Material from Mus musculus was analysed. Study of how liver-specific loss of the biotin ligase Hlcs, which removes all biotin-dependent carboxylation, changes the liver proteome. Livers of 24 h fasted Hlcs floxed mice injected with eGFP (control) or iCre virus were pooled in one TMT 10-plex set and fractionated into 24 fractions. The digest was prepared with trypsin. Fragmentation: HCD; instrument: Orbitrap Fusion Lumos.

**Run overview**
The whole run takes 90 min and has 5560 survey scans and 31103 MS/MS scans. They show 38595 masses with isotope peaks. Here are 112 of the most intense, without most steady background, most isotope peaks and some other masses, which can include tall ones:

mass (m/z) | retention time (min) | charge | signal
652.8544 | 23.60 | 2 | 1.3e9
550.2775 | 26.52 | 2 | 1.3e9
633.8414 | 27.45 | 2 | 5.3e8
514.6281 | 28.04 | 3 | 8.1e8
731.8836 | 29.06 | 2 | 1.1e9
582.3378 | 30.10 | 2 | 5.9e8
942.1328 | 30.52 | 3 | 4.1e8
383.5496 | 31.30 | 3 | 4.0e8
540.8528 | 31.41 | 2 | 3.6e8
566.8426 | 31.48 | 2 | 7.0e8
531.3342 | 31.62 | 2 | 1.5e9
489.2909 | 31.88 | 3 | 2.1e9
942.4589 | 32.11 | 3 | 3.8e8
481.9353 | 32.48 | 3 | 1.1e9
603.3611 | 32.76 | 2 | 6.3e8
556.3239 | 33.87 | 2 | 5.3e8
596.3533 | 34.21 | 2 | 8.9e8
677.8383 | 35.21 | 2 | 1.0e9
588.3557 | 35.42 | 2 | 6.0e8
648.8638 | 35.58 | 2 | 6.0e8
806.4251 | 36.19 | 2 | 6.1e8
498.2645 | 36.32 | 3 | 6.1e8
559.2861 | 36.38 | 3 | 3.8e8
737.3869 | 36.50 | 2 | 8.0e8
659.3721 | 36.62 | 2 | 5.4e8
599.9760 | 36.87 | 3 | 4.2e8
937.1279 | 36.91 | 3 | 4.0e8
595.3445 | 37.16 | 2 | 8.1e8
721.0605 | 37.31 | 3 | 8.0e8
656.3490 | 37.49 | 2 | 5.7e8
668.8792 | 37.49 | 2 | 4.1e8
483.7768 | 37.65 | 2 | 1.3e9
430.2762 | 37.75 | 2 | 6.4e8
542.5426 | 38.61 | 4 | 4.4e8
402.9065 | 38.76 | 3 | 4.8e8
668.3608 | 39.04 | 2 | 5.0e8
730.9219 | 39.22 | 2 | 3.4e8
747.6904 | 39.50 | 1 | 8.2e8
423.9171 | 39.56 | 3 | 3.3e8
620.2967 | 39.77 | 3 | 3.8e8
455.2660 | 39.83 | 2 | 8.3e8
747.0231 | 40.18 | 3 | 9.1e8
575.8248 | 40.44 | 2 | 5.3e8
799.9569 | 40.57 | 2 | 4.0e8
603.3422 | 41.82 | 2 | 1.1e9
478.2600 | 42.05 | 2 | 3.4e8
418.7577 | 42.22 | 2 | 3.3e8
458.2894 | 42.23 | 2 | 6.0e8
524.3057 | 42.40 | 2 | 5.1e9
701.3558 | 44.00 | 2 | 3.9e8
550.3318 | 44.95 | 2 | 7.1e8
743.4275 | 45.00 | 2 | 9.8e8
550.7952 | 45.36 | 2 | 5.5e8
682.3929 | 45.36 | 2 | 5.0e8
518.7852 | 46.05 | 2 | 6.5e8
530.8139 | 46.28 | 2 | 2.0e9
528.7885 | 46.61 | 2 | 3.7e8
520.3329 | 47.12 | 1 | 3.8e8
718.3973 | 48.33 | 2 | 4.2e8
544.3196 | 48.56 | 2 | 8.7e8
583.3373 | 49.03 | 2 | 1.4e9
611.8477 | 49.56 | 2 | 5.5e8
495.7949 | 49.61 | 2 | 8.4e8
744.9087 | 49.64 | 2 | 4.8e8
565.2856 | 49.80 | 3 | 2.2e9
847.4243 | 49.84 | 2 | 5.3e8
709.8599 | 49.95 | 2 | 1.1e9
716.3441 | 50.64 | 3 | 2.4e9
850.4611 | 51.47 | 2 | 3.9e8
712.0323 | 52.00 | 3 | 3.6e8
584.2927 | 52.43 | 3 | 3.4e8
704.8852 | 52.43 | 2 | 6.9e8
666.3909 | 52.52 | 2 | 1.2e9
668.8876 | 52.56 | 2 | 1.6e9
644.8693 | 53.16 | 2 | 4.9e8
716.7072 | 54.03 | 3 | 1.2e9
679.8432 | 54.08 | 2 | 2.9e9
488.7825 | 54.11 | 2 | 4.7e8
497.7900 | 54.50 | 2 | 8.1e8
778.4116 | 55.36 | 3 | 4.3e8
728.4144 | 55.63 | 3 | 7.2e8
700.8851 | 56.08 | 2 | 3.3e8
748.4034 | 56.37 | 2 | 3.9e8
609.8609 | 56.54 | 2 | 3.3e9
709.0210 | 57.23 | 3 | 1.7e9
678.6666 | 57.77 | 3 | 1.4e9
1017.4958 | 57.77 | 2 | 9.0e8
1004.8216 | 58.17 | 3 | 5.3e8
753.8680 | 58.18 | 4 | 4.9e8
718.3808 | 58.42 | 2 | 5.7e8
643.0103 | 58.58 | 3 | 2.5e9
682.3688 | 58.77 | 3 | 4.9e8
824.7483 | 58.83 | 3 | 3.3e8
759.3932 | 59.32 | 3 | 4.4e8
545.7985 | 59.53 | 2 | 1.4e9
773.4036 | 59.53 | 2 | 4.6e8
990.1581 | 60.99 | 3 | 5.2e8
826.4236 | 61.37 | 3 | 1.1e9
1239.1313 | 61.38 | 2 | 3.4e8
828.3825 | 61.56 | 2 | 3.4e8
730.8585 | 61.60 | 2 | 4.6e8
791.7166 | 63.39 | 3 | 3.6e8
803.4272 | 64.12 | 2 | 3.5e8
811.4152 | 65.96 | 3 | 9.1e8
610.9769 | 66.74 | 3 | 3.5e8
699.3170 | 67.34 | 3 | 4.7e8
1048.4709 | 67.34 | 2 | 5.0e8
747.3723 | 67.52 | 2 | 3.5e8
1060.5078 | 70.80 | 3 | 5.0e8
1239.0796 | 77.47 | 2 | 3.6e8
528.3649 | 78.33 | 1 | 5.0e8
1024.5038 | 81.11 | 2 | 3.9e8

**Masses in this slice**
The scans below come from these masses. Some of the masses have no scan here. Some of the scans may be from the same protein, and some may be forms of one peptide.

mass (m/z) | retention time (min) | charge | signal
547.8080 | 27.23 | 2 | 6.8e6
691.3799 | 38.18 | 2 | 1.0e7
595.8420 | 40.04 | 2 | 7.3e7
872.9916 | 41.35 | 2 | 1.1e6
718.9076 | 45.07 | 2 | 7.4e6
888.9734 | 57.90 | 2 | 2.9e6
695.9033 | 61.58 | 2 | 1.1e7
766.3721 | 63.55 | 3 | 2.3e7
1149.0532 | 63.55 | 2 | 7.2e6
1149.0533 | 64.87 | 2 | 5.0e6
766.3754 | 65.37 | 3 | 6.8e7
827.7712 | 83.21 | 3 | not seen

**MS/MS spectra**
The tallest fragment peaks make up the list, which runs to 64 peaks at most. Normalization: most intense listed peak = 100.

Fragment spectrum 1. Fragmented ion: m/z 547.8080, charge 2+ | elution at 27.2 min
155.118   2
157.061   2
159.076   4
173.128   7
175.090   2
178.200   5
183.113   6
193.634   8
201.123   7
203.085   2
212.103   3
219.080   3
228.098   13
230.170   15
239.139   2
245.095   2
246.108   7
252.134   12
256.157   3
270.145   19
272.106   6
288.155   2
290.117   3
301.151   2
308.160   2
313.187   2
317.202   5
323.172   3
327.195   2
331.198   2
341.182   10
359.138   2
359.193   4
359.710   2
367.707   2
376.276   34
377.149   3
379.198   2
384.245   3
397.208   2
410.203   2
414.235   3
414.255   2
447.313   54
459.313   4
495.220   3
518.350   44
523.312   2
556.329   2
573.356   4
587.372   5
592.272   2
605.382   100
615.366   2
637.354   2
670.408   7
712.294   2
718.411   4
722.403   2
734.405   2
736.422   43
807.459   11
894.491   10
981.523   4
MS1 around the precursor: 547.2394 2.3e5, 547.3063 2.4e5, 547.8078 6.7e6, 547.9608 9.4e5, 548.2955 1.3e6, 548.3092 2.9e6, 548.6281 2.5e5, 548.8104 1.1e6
First choice: LSSAMSAAK[+229.1629] 99%
Labelled peaks:
mz,ion
376.276,y1
447.313,y2
518.350,y3
605.382,y4
736.422,y5
807.459,y6
894.491,y7
981.523,y8
201.123,b2
288.155,b3
359.193,b4
587.372,y4-H2O
718.411,y5-H2O
359.710,y5-H2O²⁺
183.113,b2-H2O
270.145,b3-H2O
341.182,b4-H2O
173.128,a2
331.198,a4
159.076,internal SA
175.090,internal AM-CO
203.085,internal AM
219.080,internal MS
228.098,internal SSA-H2O
246.108,internal SSA
272.106,internal SAM-H2O
290.117,internal SAM
377.149,internal SSAM
230.170,whole tag

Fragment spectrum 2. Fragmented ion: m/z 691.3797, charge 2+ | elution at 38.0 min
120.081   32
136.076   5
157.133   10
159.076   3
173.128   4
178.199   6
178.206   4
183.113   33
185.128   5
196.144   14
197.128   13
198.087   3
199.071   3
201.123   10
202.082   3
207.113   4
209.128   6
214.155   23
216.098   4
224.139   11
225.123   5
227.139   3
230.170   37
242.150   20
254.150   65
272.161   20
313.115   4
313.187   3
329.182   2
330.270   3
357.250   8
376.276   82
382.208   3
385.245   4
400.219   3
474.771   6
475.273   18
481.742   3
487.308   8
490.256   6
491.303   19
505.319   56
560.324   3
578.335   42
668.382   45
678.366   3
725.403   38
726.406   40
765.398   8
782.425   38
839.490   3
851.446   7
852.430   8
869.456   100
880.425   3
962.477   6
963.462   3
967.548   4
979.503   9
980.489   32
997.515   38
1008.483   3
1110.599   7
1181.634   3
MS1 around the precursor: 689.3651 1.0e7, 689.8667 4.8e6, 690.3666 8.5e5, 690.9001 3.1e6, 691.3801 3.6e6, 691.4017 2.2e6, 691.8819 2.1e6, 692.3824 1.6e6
First choice: LSALQSNYEK[+229.1629] 99%
Labelled peaks:
mz,ion
376.276,y1
505.319,y2
668.382,y3
782.425,y4
869.456,y5
997.515,y6
1110.599,y7
1181.634,y8
201.123,b2
272.161,b3
385.245,b4
487.308,y2-H2O
765.398,y4-NH3
851.446,y5-H2O
852.430,y5-NH3
979.503,y6-H2O
980.489,y6-NH3
490.256,y6-H2O²⁺
183.113,b2-H2O
254.150,b3-H2O
173.128,a2
357.250,a4
157.133,internal AL-CO
159.076,internal SA
185.128,internal AL
198.087,internal QS-H2O
202.082,internal SN
214.155,internal LQ-CO
216.098,internal QS
242.150,internal LQ
313.187,internal ALQ
329.182,internal LQS
400.219,internal SALQ
136.076,imm. Y
230.170,whole tag

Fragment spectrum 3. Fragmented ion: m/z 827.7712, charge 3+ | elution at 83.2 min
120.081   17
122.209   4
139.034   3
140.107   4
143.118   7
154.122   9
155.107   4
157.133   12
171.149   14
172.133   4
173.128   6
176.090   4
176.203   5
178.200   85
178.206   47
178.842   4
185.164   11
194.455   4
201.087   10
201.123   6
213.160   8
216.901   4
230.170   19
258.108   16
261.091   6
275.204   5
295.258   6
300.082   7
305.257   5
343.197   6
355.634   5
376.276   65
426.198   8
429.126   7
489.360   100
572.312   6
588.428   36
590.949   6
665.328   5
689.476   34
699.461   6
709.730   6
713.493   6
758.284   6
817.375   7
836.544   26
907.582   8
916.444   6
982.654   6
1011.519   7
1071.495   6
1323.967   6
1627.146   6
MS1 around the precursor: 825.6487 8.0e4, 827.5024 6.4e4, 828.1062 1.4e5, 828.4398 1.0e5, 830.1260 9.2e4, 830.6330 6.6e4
First choice: AEGISVEMVIVEDDSAFTVLK[+229.1629] 99%
Labelled peaks:
mz,ion
376.276,y1
489.360,y2
588.428,y3
689.476,y4
836.544,y5
907.582,y6
201.087,b2
258.108,b3
817.375,b8
916.444,b9
1011.519,b10-H2O
173.128,internal IS-CO
185.164,internal VI-CO
201.123,internal IS
213.160,internal VI
261.091,internal EM
120.081,imm. F
230.170,whole tag

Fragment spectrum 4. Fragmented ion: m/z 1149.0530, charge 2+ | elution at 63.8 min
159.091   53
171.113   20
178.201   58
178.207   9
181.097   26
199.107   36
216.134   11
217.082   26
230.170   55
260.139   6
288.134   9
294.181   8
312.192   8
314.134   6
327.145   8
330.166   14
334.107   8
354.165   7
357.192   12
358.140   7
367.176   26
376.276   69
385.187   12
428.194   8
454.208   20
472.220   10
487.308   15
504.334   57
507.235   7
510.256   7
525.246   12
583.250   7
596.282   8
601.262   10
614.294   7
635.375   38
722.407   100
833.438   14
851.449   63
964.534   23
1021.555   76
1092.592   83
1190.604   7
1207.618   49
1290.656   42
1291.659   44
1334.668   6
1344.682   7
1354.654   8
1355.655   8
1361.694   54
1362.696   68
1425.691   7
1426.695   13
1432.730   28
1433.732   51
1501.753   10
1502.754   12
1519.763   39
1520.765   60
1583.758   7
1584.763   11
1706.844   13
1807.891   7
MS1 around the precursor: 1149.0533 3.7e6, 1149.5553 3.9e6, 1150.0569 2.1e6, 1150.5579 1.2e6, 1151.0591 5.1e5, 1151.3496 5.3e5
First choice: TDLPTWSAAM[+15.9949]DAGLESMQK[+229.1629] 99%
Labelled peaks:
mz,ion
376.276,y1
504.334,y2
635.375,y3
722.407,y4
851.449,y5
964.534,y6
1021.555,y7
1092.592,y8
1207.618,y9
1354.654,y10
1425.691,y11
1583.758,y13
217.082,b2
330.166,b3
487.308,y2-NH3
833.438,y5-H2O
1290.656,y10-CH4SO
1361.694,y11-CH4SO
1432.730,y12-CH4SO
1519.763,y13-CH4SO
510.256,b5-H2O
171.113,internal GL
181.097,internal PT-H2O
199.107,internal PT
260.139,internal TW-CO
288.134,internal TW
294.181,internal LPT-H2O
312.192,internal LPT
334.107,internal AM[+15.9949]D
367.176,internal PTW-H2O
385.187,internal PTW
472.220,internal PTWS
614.294,internal PTWSAA
159.091,imm. W
230.170,whole tag
1291.659,y10-CH4SO isotope
1355.655,y10 isotope
1362.696,y11-CH4SO isotope
1520.765,y13-CH4SO isotope
1584.763,y13 isotope

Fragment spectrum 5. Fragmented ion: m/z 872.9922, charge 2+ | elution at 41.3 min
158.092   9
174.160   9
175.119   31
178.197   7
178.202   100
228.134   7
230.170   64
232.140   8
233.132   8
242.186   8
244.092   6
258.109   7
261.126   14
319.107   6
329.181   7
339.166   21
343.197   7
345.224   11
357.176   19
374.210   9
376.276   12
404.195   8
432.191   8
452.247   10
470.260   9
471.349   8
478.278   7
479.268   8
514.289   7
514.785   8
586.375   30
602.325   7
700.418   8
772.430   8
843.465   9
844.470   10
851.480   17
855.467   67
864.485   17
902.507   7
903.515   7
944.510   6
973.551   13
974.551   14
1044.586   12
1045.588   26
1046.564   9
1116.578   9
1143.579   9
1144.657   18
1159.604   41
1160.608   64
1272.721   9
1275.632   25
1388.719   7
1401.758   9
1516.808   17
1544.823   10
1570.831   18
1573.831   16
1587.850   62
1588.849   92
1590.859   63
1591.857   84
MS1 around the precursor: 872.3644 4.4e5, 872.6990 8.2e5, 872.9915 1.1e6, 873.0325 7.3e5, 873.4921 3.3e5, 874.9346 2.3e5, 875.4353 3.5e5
First choice: [+229.1629]-KLDNTTAAVQELGR 55% / K[+229.1629]LDNTTAAVQELGR 45%
Labelled peaks for the first candidate:
mz,ion
175.119,y1
232.140,y2
345.224,y3
602.325,y5
772.430,y7
843.465,y8
944.510,y9
1159.604,y11
471.349,b2
586.375,b3
700.418,b4
902.507,b6
973.551,b7
1044.586,b8
158.092,y1-NH3
478.278,b7-H2O²⁺
864.485,parent-NH3²⁺
230.170,whole tag
844.470,y8 isotope
903.515,b6 isotope
974.551,b7 isotope

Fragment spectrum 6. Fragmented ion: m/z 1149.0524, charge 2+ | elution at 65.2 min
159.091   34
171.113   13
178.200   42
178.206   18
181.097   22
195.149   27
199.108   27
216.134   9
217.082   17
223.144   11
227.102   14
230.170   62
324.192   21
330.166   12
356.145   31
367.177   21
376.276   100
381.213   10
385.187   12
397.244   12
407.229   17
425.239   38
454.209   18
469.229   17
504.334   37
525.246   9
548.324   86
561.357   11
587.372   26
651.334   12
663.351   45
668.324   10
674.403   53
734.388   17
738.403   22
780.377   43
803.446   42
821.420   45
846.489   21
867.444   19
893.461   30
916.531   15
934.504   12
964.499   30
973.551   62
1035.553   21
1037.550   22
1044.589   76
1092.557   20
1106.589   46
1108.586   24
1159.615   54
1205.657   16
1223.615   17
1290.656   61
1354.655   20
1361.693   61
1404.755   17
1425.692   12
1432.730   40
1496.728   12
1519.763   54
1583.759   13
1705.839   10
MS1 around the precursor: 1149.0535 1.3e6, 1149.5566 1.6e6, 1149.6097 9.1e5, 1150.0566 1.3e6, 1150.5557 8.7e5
Same precursor as scan 4. A modification may sit on another residue here, which would move the fragments between the two sites. Recurring here: that scan's b2, b3, y1, y2, y10, y11 and y13.
First choice: TDLPTWSAAMDAGLESM[+15.9949]QK[+229.1629] 99%
Labelled peaks:
mz,ion
376.276,y1
504.334,y2
738.403,y4
867.444,y5
1037.550,y7
1108.586,y8
1223.615,y9
1354.655,y10
1425.692,y11
1496.728,y12
1583.759,y13
217.082,b2
330.166,b3
587.372,y3-CH4SO
674.403,y4-CH4SO
803.446,y5-CH4SO
916.531,y6-CH4SO
973.551,y7-CH4SO
1044.589,y8-CH4SO
1159.615,y9-CH4SO
1290.656,y10-CH4SO
1361.693,y11-CH4SO
1432.730,y12-CH4SO
1519.763,y13-CH4SO
1705.839,y14-CH4SO
159.091,imm. W
230.170,whole tag

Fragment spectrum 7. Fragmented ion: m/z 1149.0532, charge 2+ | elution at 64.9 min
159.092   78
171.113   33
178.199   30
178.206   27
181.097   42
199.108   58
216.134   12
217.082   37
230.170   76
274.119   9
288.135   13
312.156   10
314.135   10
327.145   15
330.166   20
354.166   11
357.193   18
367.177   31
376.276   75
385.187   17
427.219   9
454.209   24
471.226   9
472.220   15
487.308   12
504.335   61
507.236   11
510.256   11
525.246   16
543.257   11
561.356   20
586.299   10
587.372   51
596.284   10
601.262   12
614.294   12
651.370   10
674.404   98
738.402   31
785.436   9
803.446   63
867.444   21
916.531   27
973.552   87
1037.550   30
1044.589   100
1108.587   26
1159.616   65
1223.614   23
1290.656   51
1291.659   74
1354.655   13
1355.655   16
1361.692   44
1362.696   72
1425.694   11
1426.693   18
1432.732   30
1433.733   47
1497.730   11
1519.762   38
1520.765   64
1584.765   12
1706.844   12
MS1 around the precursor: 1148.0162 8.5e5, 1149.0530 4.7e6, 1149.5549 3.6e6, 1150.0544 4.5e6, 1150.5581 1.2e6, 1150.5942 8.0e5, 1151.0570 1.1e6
The same precursor as scan 4. A modification may sit on another residue here, which would move the fragments between the two sites. The peaks in common include that scan's b2, b3, y1, y2, y10 and y11.
First choice: TDLPTWSAAMDAGLESM[+15.9949]QK[+229.1629] 99%
Labelled peaks:
mz,ion
376.276,y1
504.335,y2
651.370,y3
738.402,y4
867.444,y5
1037.550,y7
1108.587,y8
1223.614,y9
1354.655,y10
1425.694,y11
217.082,b2
330.166,b3
427.219,b4
487.308,y2-NH3
587.372,y3-CH4SO
674.404,y4-CH4SO
803.446,y5-CH4SO
916.531,y6-CH4SO
973.552,y7-CH4SO
1044.589,y8-CH4SO
1159.616,y9-CH4SO
1290.656,y10-CH4SO
1361.692,y11-CH4SO
1432.732,y12-CH4SO
1519.762,y13-CH4SO
312.156,b3-H2O
510.256,b5-H2O
367.177,internal PTW-H2O
385.187,internal PTW
472.220,internal PTWS
543.257,internal PTWSA
614.294,internal PTWSAA
159.092,imm. W
230.170,whole tag
1291.659,y10-CH4SO isotope
1355.655,y10 isotope
1362.696,y11-CH4SO isotope
1426.693,y11 isotope
1433.733,y12-CH4SO isotope
1520.765,y13-CH4SO isotope

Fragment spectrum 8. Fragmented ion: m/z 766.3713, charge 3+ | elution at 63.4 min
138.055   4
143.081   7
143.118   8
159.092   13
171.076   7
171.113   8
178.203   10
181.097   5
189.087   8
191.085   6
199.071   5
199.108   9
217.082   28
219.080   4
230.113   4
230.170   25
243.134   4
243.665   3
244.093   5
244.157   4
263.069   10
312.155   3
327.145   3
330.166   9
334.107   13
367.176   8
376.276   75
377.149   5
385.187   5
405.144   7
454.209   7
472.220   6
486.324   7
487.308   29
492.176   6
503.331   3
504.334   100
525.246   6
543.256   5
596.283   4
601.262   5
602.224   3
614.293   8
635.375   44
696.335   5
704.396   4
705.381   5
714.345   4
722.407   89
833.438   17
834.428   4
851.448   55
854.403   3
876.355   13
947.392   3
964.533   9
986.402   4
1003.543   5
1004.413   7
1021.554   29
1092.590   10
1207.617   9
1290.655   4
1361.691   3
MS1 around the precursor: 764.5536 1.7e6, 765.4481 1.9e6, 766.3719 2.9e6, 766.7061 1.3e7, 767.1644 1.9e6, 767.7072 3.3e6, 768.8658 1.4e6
The same neutral mass as scan 7, at another charge. A modification may sit on another residue here, which would move the fragments between the two sites. The peaks in common include scan 7's b2, b3, y1 and y2.
First choice: TDLPTWSAAM[+15.9949]DAGLESMQK[+229.1629] 99%
Labelled peaks:
mz,ion
376.276,y1
504.334,y2
635.375,y3
722.407,y4
851.448,y5
964.533,y6
1021.554,y7
1092.590,y8
1207.617,y9
217.082,b2
330.166,b3
714.345,b6
486.324,y2-H2O
487.308,y2-NH3
244.157,y2-NH3²⁺
704.396,y4-H2O
705.381,y4-NH3
833.438,y5-H2O
834.428,y5-NH3
1003.543,y7-H2O
1290.655,y10-CH4SO
1361.691,y11-CH4SO
199.071,b2-H2O
312.155,b3-H2O
696.335,b6-H2O
854.403,b8-H2O
189.087,a2
143.081,internal AA
143.118,internal GL-CO
171.113,internal GL
181.097,internal PT-H2O
191.085,internal AM[+15.9949]-CO
199.108,internal PT
219.080,internal AM[+15.9949]
230.113,internal SAA
243.134,internal LE
244.093,internal DAG
263.069,internal M[+15.9949]D
334.107,internal AM[+15.9949]D
367.176,internal PTW-H2O
377.149,internal SAAM[+15.9949]
385.187,internal PTW
405.144,internal AAM[+15.9949]D
472.220,internal PTWS
543.256,internal PTWSA
614.293,internal PTWSAA
159.092,imm. W
230.170,whole tag

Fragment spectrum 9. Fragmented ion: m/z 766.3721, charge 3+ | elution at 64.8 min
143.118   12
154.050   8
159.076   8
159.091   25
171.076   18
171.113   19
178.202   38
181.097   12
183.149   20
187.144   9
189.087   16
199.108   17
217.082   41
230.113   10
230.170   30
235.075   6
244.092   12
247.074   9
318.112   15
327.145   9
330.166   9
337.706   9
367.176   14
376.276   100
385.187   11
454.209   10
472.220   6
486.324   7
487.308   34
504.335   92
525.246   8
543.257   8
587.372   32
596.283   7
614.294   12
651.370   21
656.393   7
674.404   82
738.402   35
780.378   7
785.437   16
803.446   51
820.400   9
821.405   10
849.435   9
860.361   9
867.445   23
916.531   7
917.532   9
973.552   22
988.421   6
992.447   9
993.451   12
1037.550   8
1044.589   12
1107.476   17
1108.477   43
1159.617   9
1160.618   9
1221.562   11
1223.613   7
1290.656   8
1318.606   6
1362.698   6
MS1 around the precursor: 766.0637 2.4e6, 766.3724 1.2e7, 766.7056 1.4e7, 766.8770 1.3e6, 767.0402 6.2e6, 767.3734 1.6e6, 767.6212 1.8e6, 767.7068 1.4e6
Same precursor as scan 8. A modification may sit on another residue here, which would move the fragments between the two sites. The peaks in common include scan 8's b2, b3, y1 and y2.
First choice: TDLPTWSAAMDAGLESM[+15.9949]QK[+229.1629] 99%
Labelled peaks:
mz,ion
376.276,y1
504.335,y2
651.370,y3
738.402,y4
867.445,y5
1037.550,y7
1223.613,y9
217.082,b2
330.166,b3
486.324,y2-H2O
487.308,y2-NH3
587.372,y3-CH4SO
674.404,y4-CH4SO
803.446,y5-CH4SO
849.435,y5-H2O
916.531,y6-CH4SO
973.552,y7-CH4SO
1044.589,y8-CH4SO
1159.617,y9-CH4SO
1290.656,y10-CH4SO
189.087,a2
230.113,internal SAA
244.092,internal DAG
318.112,internal AMD
367.176,internal PTW-H2O
385.187,internal PTW
472.220,internal PTWS
543.257,internal PTWSA
614.294,internal PTWSAA
159.091,imm. W
230.170,whole tag
1160.618,y9-CH4SO isotope

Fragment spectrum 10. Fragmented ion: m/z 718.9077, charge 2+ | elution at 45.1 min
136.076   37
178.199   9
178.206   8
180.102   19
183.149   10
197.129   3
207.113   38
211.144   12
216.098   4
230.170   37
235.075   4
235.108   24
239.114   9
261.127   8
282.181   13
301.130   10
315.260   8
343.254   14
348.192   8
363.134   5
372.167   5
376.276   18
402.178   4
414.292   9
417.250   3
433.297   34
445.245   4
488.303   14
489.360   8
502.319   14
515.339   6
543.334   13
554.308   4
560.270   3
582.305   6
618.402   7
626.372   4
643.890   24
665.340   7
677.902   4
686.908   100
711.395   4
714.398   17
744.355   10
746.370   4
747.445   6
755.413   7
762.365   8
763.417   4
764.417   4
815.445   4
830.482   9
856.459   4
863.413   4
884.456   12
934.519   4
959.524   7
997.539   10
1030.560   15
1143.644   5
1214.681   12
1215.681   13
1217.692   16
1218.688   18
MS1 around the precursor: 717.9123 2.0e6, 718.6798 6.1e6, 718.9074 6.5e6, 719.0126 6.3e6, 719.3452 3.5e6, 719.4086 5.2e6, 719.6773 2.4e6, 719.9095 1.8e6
First choice: [+229.1629]-LAEM[+15.9949]EEIK[+229.1629] 90%
Labelled peaks:
mz,ion
376.276,y1
489.360,y2
618.402,y3
747.445,y4
343.254,b1
414.292,b2
543.334,b3
830.482,y5-CH4SO
959.524,y6-CH4SO
1030.560,y7-CH4SO
626.372,b4-CH4SO
755.413,b5-CH4SO
884.456,b6-CH4SO
997.539,b7-CH4SO
315.260,a1
515.339,a3
686.908,parent-CH4SO²⁺
230.170,whole tag

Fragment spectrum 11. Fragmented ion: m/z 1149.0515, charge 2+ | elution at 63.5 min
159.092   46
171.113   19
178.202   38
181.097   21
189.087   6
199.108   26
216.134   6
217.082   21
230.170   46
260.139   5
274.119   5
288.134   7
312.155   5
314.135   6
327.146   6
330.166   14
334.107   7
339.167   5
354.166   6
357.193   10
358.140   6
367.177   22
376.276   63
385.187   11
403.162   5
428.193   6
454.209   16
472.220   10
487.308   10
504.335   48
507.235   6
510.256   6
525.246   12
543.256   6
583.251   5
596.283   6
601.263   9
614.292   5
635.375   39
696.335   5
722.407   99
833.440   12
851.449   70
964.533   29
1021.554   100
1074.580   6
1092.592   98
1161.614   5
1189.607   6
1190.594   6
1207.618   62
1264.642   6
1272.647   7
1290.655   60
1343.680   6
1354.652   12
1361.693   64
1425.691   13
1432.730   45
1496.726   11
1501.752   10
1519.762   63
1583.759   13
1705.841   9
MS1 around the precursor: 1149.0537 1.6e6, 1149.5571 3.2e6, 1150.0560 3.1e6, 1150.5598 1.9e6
The same precursor as scan 6, but 2 min earlier. A modification may sit on another residue here, which would move the fragments between the two sites. Shared peaks include scan 6's b2, b3, y1, y2, y10, y11, y12 and y13.
First choice: TDLPTWSAAM[+15.9949]DAGLESMQK[+229.1629] 99%
Labelled peaks:
mz,ion
376.276,y1
504.335,y2
635.375,y3
722.407,y4
851.449,y5
964.533,y6
1021.554,y7
1092.592,y8
1207.618,y9
1354.652,y10
1425.691,y11
1496.726,y12
1583.759,y13
217.082,b2
330.166,b3
487.308,y2-NH3
833.440,y5-H2O
1074.580,y8-H2O
1189.607,y9-H2O
1190.594,y9-NH3
1290.655,y10-CH4SO
1361.693,y11-CH4SO
1432.730,y12-CH4SO
1519.762,y13-CH4SO
1705.841,y14-CH4SO
312.155,b3-H2O
510.256,b5-H2O
696.335,b6-H2O
189.087,a2
171.113,internal GL
181.097,internal PT-H2O
199.108,internal PT
260.139,internal TW-CO
274.119,internal WS
288.134,internal TW
334.107,internal AM[+15.9949]D
367.177,internal PTW-H2O
385.187,internal PTW
472.220,internal PTWS
543.256,internal PTWSA
614.292,internal PTWSAA
159.092,imm. W
230.170,whole tag

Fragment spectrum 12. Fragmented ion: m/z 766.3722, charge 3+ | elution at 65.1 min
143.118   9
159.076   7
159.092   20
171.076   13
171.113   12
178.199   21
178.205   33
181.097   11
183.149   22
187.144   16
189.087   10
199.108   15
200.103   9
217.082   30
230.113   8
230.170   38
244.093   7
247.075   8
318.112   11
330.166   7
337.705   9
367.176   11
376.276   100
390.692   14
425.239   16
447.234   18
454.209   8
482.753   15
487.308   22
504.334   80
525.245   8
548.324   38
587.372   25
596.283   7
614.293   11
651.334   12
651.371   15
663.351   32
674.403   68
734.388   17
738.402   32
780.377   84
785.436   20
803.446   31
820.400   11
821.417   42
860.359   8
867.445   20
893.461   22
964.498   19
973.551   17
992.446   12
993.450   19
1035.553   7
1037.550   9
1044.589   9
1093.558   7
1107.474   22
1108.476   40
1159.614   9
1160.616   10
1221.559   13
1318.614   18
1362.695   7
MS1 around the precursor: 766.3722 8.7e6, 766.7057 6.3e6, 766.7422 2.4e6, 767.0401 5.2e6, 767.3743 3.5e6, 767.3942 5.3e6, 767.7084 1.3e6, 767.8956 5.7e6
Same precursor as scan 9 and at about the same time. The peaks in common include scan 9's b2, b3, y1, y2, y3, y4, y5 and y7.
First choice: TDLPTWSAAMDAGLESM[+15.9949]QK[+229.1629] 90%
Labelled peaks:
mz,ion
376.276,y1
504.334,y2
651.371,y3
738.402,y4
867.445,y5
1037.550,y7
217.082,b2
330.166,b3
487.308,y2-NH3
587.372,y3-CH4SO
674.403,y4-CH4SO
803.446,y5-CH4SO
973.551,y7-CH4SO
1044.589,y8-CH4SO
1159.614,y9-CH4SO
189.087,a2
230.113,internal SAA
244.093,internal DAG
318.112,internal AMD
614.293,internal PTWSAA
159.092,imm. W
230.170,whole tag
1160.616,y9-CH4SO isotope

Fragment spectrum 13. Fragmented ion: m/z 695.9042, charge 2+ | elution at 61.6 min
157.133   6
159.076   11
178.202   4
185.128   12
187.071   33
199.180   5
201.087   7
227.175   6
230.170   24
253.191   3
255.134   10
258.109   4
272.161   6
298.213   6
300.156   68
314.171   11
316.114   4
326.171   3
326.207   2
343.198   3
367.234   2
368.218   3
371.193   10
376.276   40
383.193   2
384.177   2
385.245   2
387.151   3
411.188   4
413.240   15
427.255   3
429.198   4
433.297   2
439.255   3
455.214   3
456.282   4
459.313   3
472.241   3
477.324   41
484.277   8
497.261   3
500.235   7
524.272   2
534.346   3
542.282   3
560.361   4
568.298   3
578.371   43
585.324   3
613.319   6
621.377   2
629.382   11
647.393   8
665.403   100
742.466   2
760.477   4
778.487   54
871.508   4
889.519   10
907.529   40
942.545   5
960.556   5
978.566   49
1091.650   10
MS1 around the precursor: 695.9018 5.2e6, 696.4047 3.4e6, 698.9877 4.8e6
First choice: DALLAELSTTK[+229.1629] 99%
Labelled peaks:
mz,ion
376.276,y1
477.324,y2
578.371,y3
665.403,y4
778.487,y5
907.529,y6
978.566,y7
1091.650,y8
187.071,b2
300.156,b3
413.240,b4
484.277,b5
613.319,b6
459.313,y2-H2O
560.361,y3-H2O
647.393,y4-H2O
760.477,y5-H2O
889.519,y6-H2O
960.556,y7-H2O
629.382,y10-H2O²⁺
159.076,a2
272.161,a3
385.245,a4
456.282,a5
585.324,a6
157.133,internal AL-CO
185.128,internal AL
199.180,internal LL-CO
201.087,internal AE
227.175,internal LL
298.213,internal ALL
314.171,internal LAE
427.255,internal LLAE
230.170,whole tag

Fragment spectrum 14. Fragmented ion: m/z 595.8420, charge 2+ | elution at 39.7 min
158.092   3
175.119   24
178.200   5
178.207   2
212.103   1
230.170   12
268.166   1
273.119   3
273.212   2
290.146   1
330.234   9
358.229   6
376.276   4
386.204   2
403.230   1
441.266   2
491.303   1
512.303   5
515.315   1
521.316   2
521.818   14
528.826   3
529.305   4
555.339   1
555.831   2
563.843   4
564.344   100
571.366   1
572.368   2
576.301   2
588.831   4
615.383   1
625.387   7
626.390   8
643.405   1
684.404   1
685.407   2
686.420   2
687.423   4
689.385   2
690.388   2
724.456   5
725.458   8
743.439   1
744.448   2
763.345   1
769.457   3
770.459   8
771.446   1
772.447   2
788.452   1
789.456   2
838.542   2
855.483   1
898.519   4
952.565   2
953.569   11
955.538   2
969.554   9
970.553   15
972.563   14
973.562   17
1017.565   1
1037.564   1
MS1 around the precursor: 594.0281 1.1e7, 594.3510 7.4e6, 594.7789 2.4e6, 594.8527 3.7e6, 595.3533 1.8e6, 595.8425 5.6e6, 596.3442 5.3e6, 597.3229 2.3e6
First choice: [+229.1629]-QM[+15.9949]ALVLDR 99%
Labelled peaks:
mz,ion
175.119,y1
290.146,y2
403.230,y3
615.383,y5
686.420,y6
358.229,b1
576.301,b3
689.385,b4
788.452,b5
158.092,y1-NH3
273.119,y2-NH3
386.204,y3-NH3
769.457,y7-CH4SO
441.266,b2-CH4SO
512.303,b3-CH4SO
625.387,b4-CH4SO
724.456,b5-CH4SO
952.565,b7-CH4SO
330.234,a1
563.843,parent-CH4SO²⁺
230.170,whole tag

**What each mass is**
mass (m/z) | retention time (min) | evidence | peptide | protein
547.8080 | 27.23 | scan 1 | LSSAMSAAK[+229.1629] | Mdh1
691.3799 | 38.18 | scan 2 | LSALQSNYEK[+229.1629] | Eea1
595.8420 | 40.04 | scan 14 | [+229.1629]-QM[+15.9949]ALVLDR | Tkfc
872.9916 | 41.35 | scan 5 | [+229.1629]-KLDNTTAAVQELGR (site uncertain) | Eea1
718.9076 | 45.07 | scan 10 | [+229.1629]-LAEM[+15.9949]EEIK[+229.1629] | Eea1
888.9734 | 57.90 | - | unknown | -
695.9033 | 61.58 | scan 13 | DALLAELSTTK[+229.1629] | Eea1
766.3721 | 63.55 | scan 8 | TDLPTWSAAM[+15.9949]DAGLESMQK[+229.1629] | Tkfc
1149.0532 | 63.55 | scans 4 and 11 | TDLPTWSAAM[+15.9949]DAGLESMQK[+229.1629] | Tkfc
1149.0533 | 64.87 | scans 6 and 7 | TDLPTWSAAMDAGLESM[+15.9949]QK[+229.1629] | Tkfc
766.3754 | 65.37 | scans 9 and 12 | TDLPTWSAAMDAGLESM[+15.9949]QK[+229.1629] | Tkfc
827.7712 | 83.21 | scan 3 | AEGISVEMVIVEDDSAFTVLK[+229.1629] | Tkfc

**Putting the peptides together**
- Scans 2, 5, 10 and 13: 4 peptides of Early endosome antigen 1 (Eea1, Q8BL66). These scans cover residues 849-859, 1014-1023, 1126-1133 and 1319-1332 of its 1411 residues.
- Scans 3, 4, 6, 7, 8, 9, 11, 12 and 14: 3 peptides of Triokinase/FMN cyclase (Tkfc, Q8VC30). These scans cover residues 127-147, 373-380 and 466-484 of its 578 residues.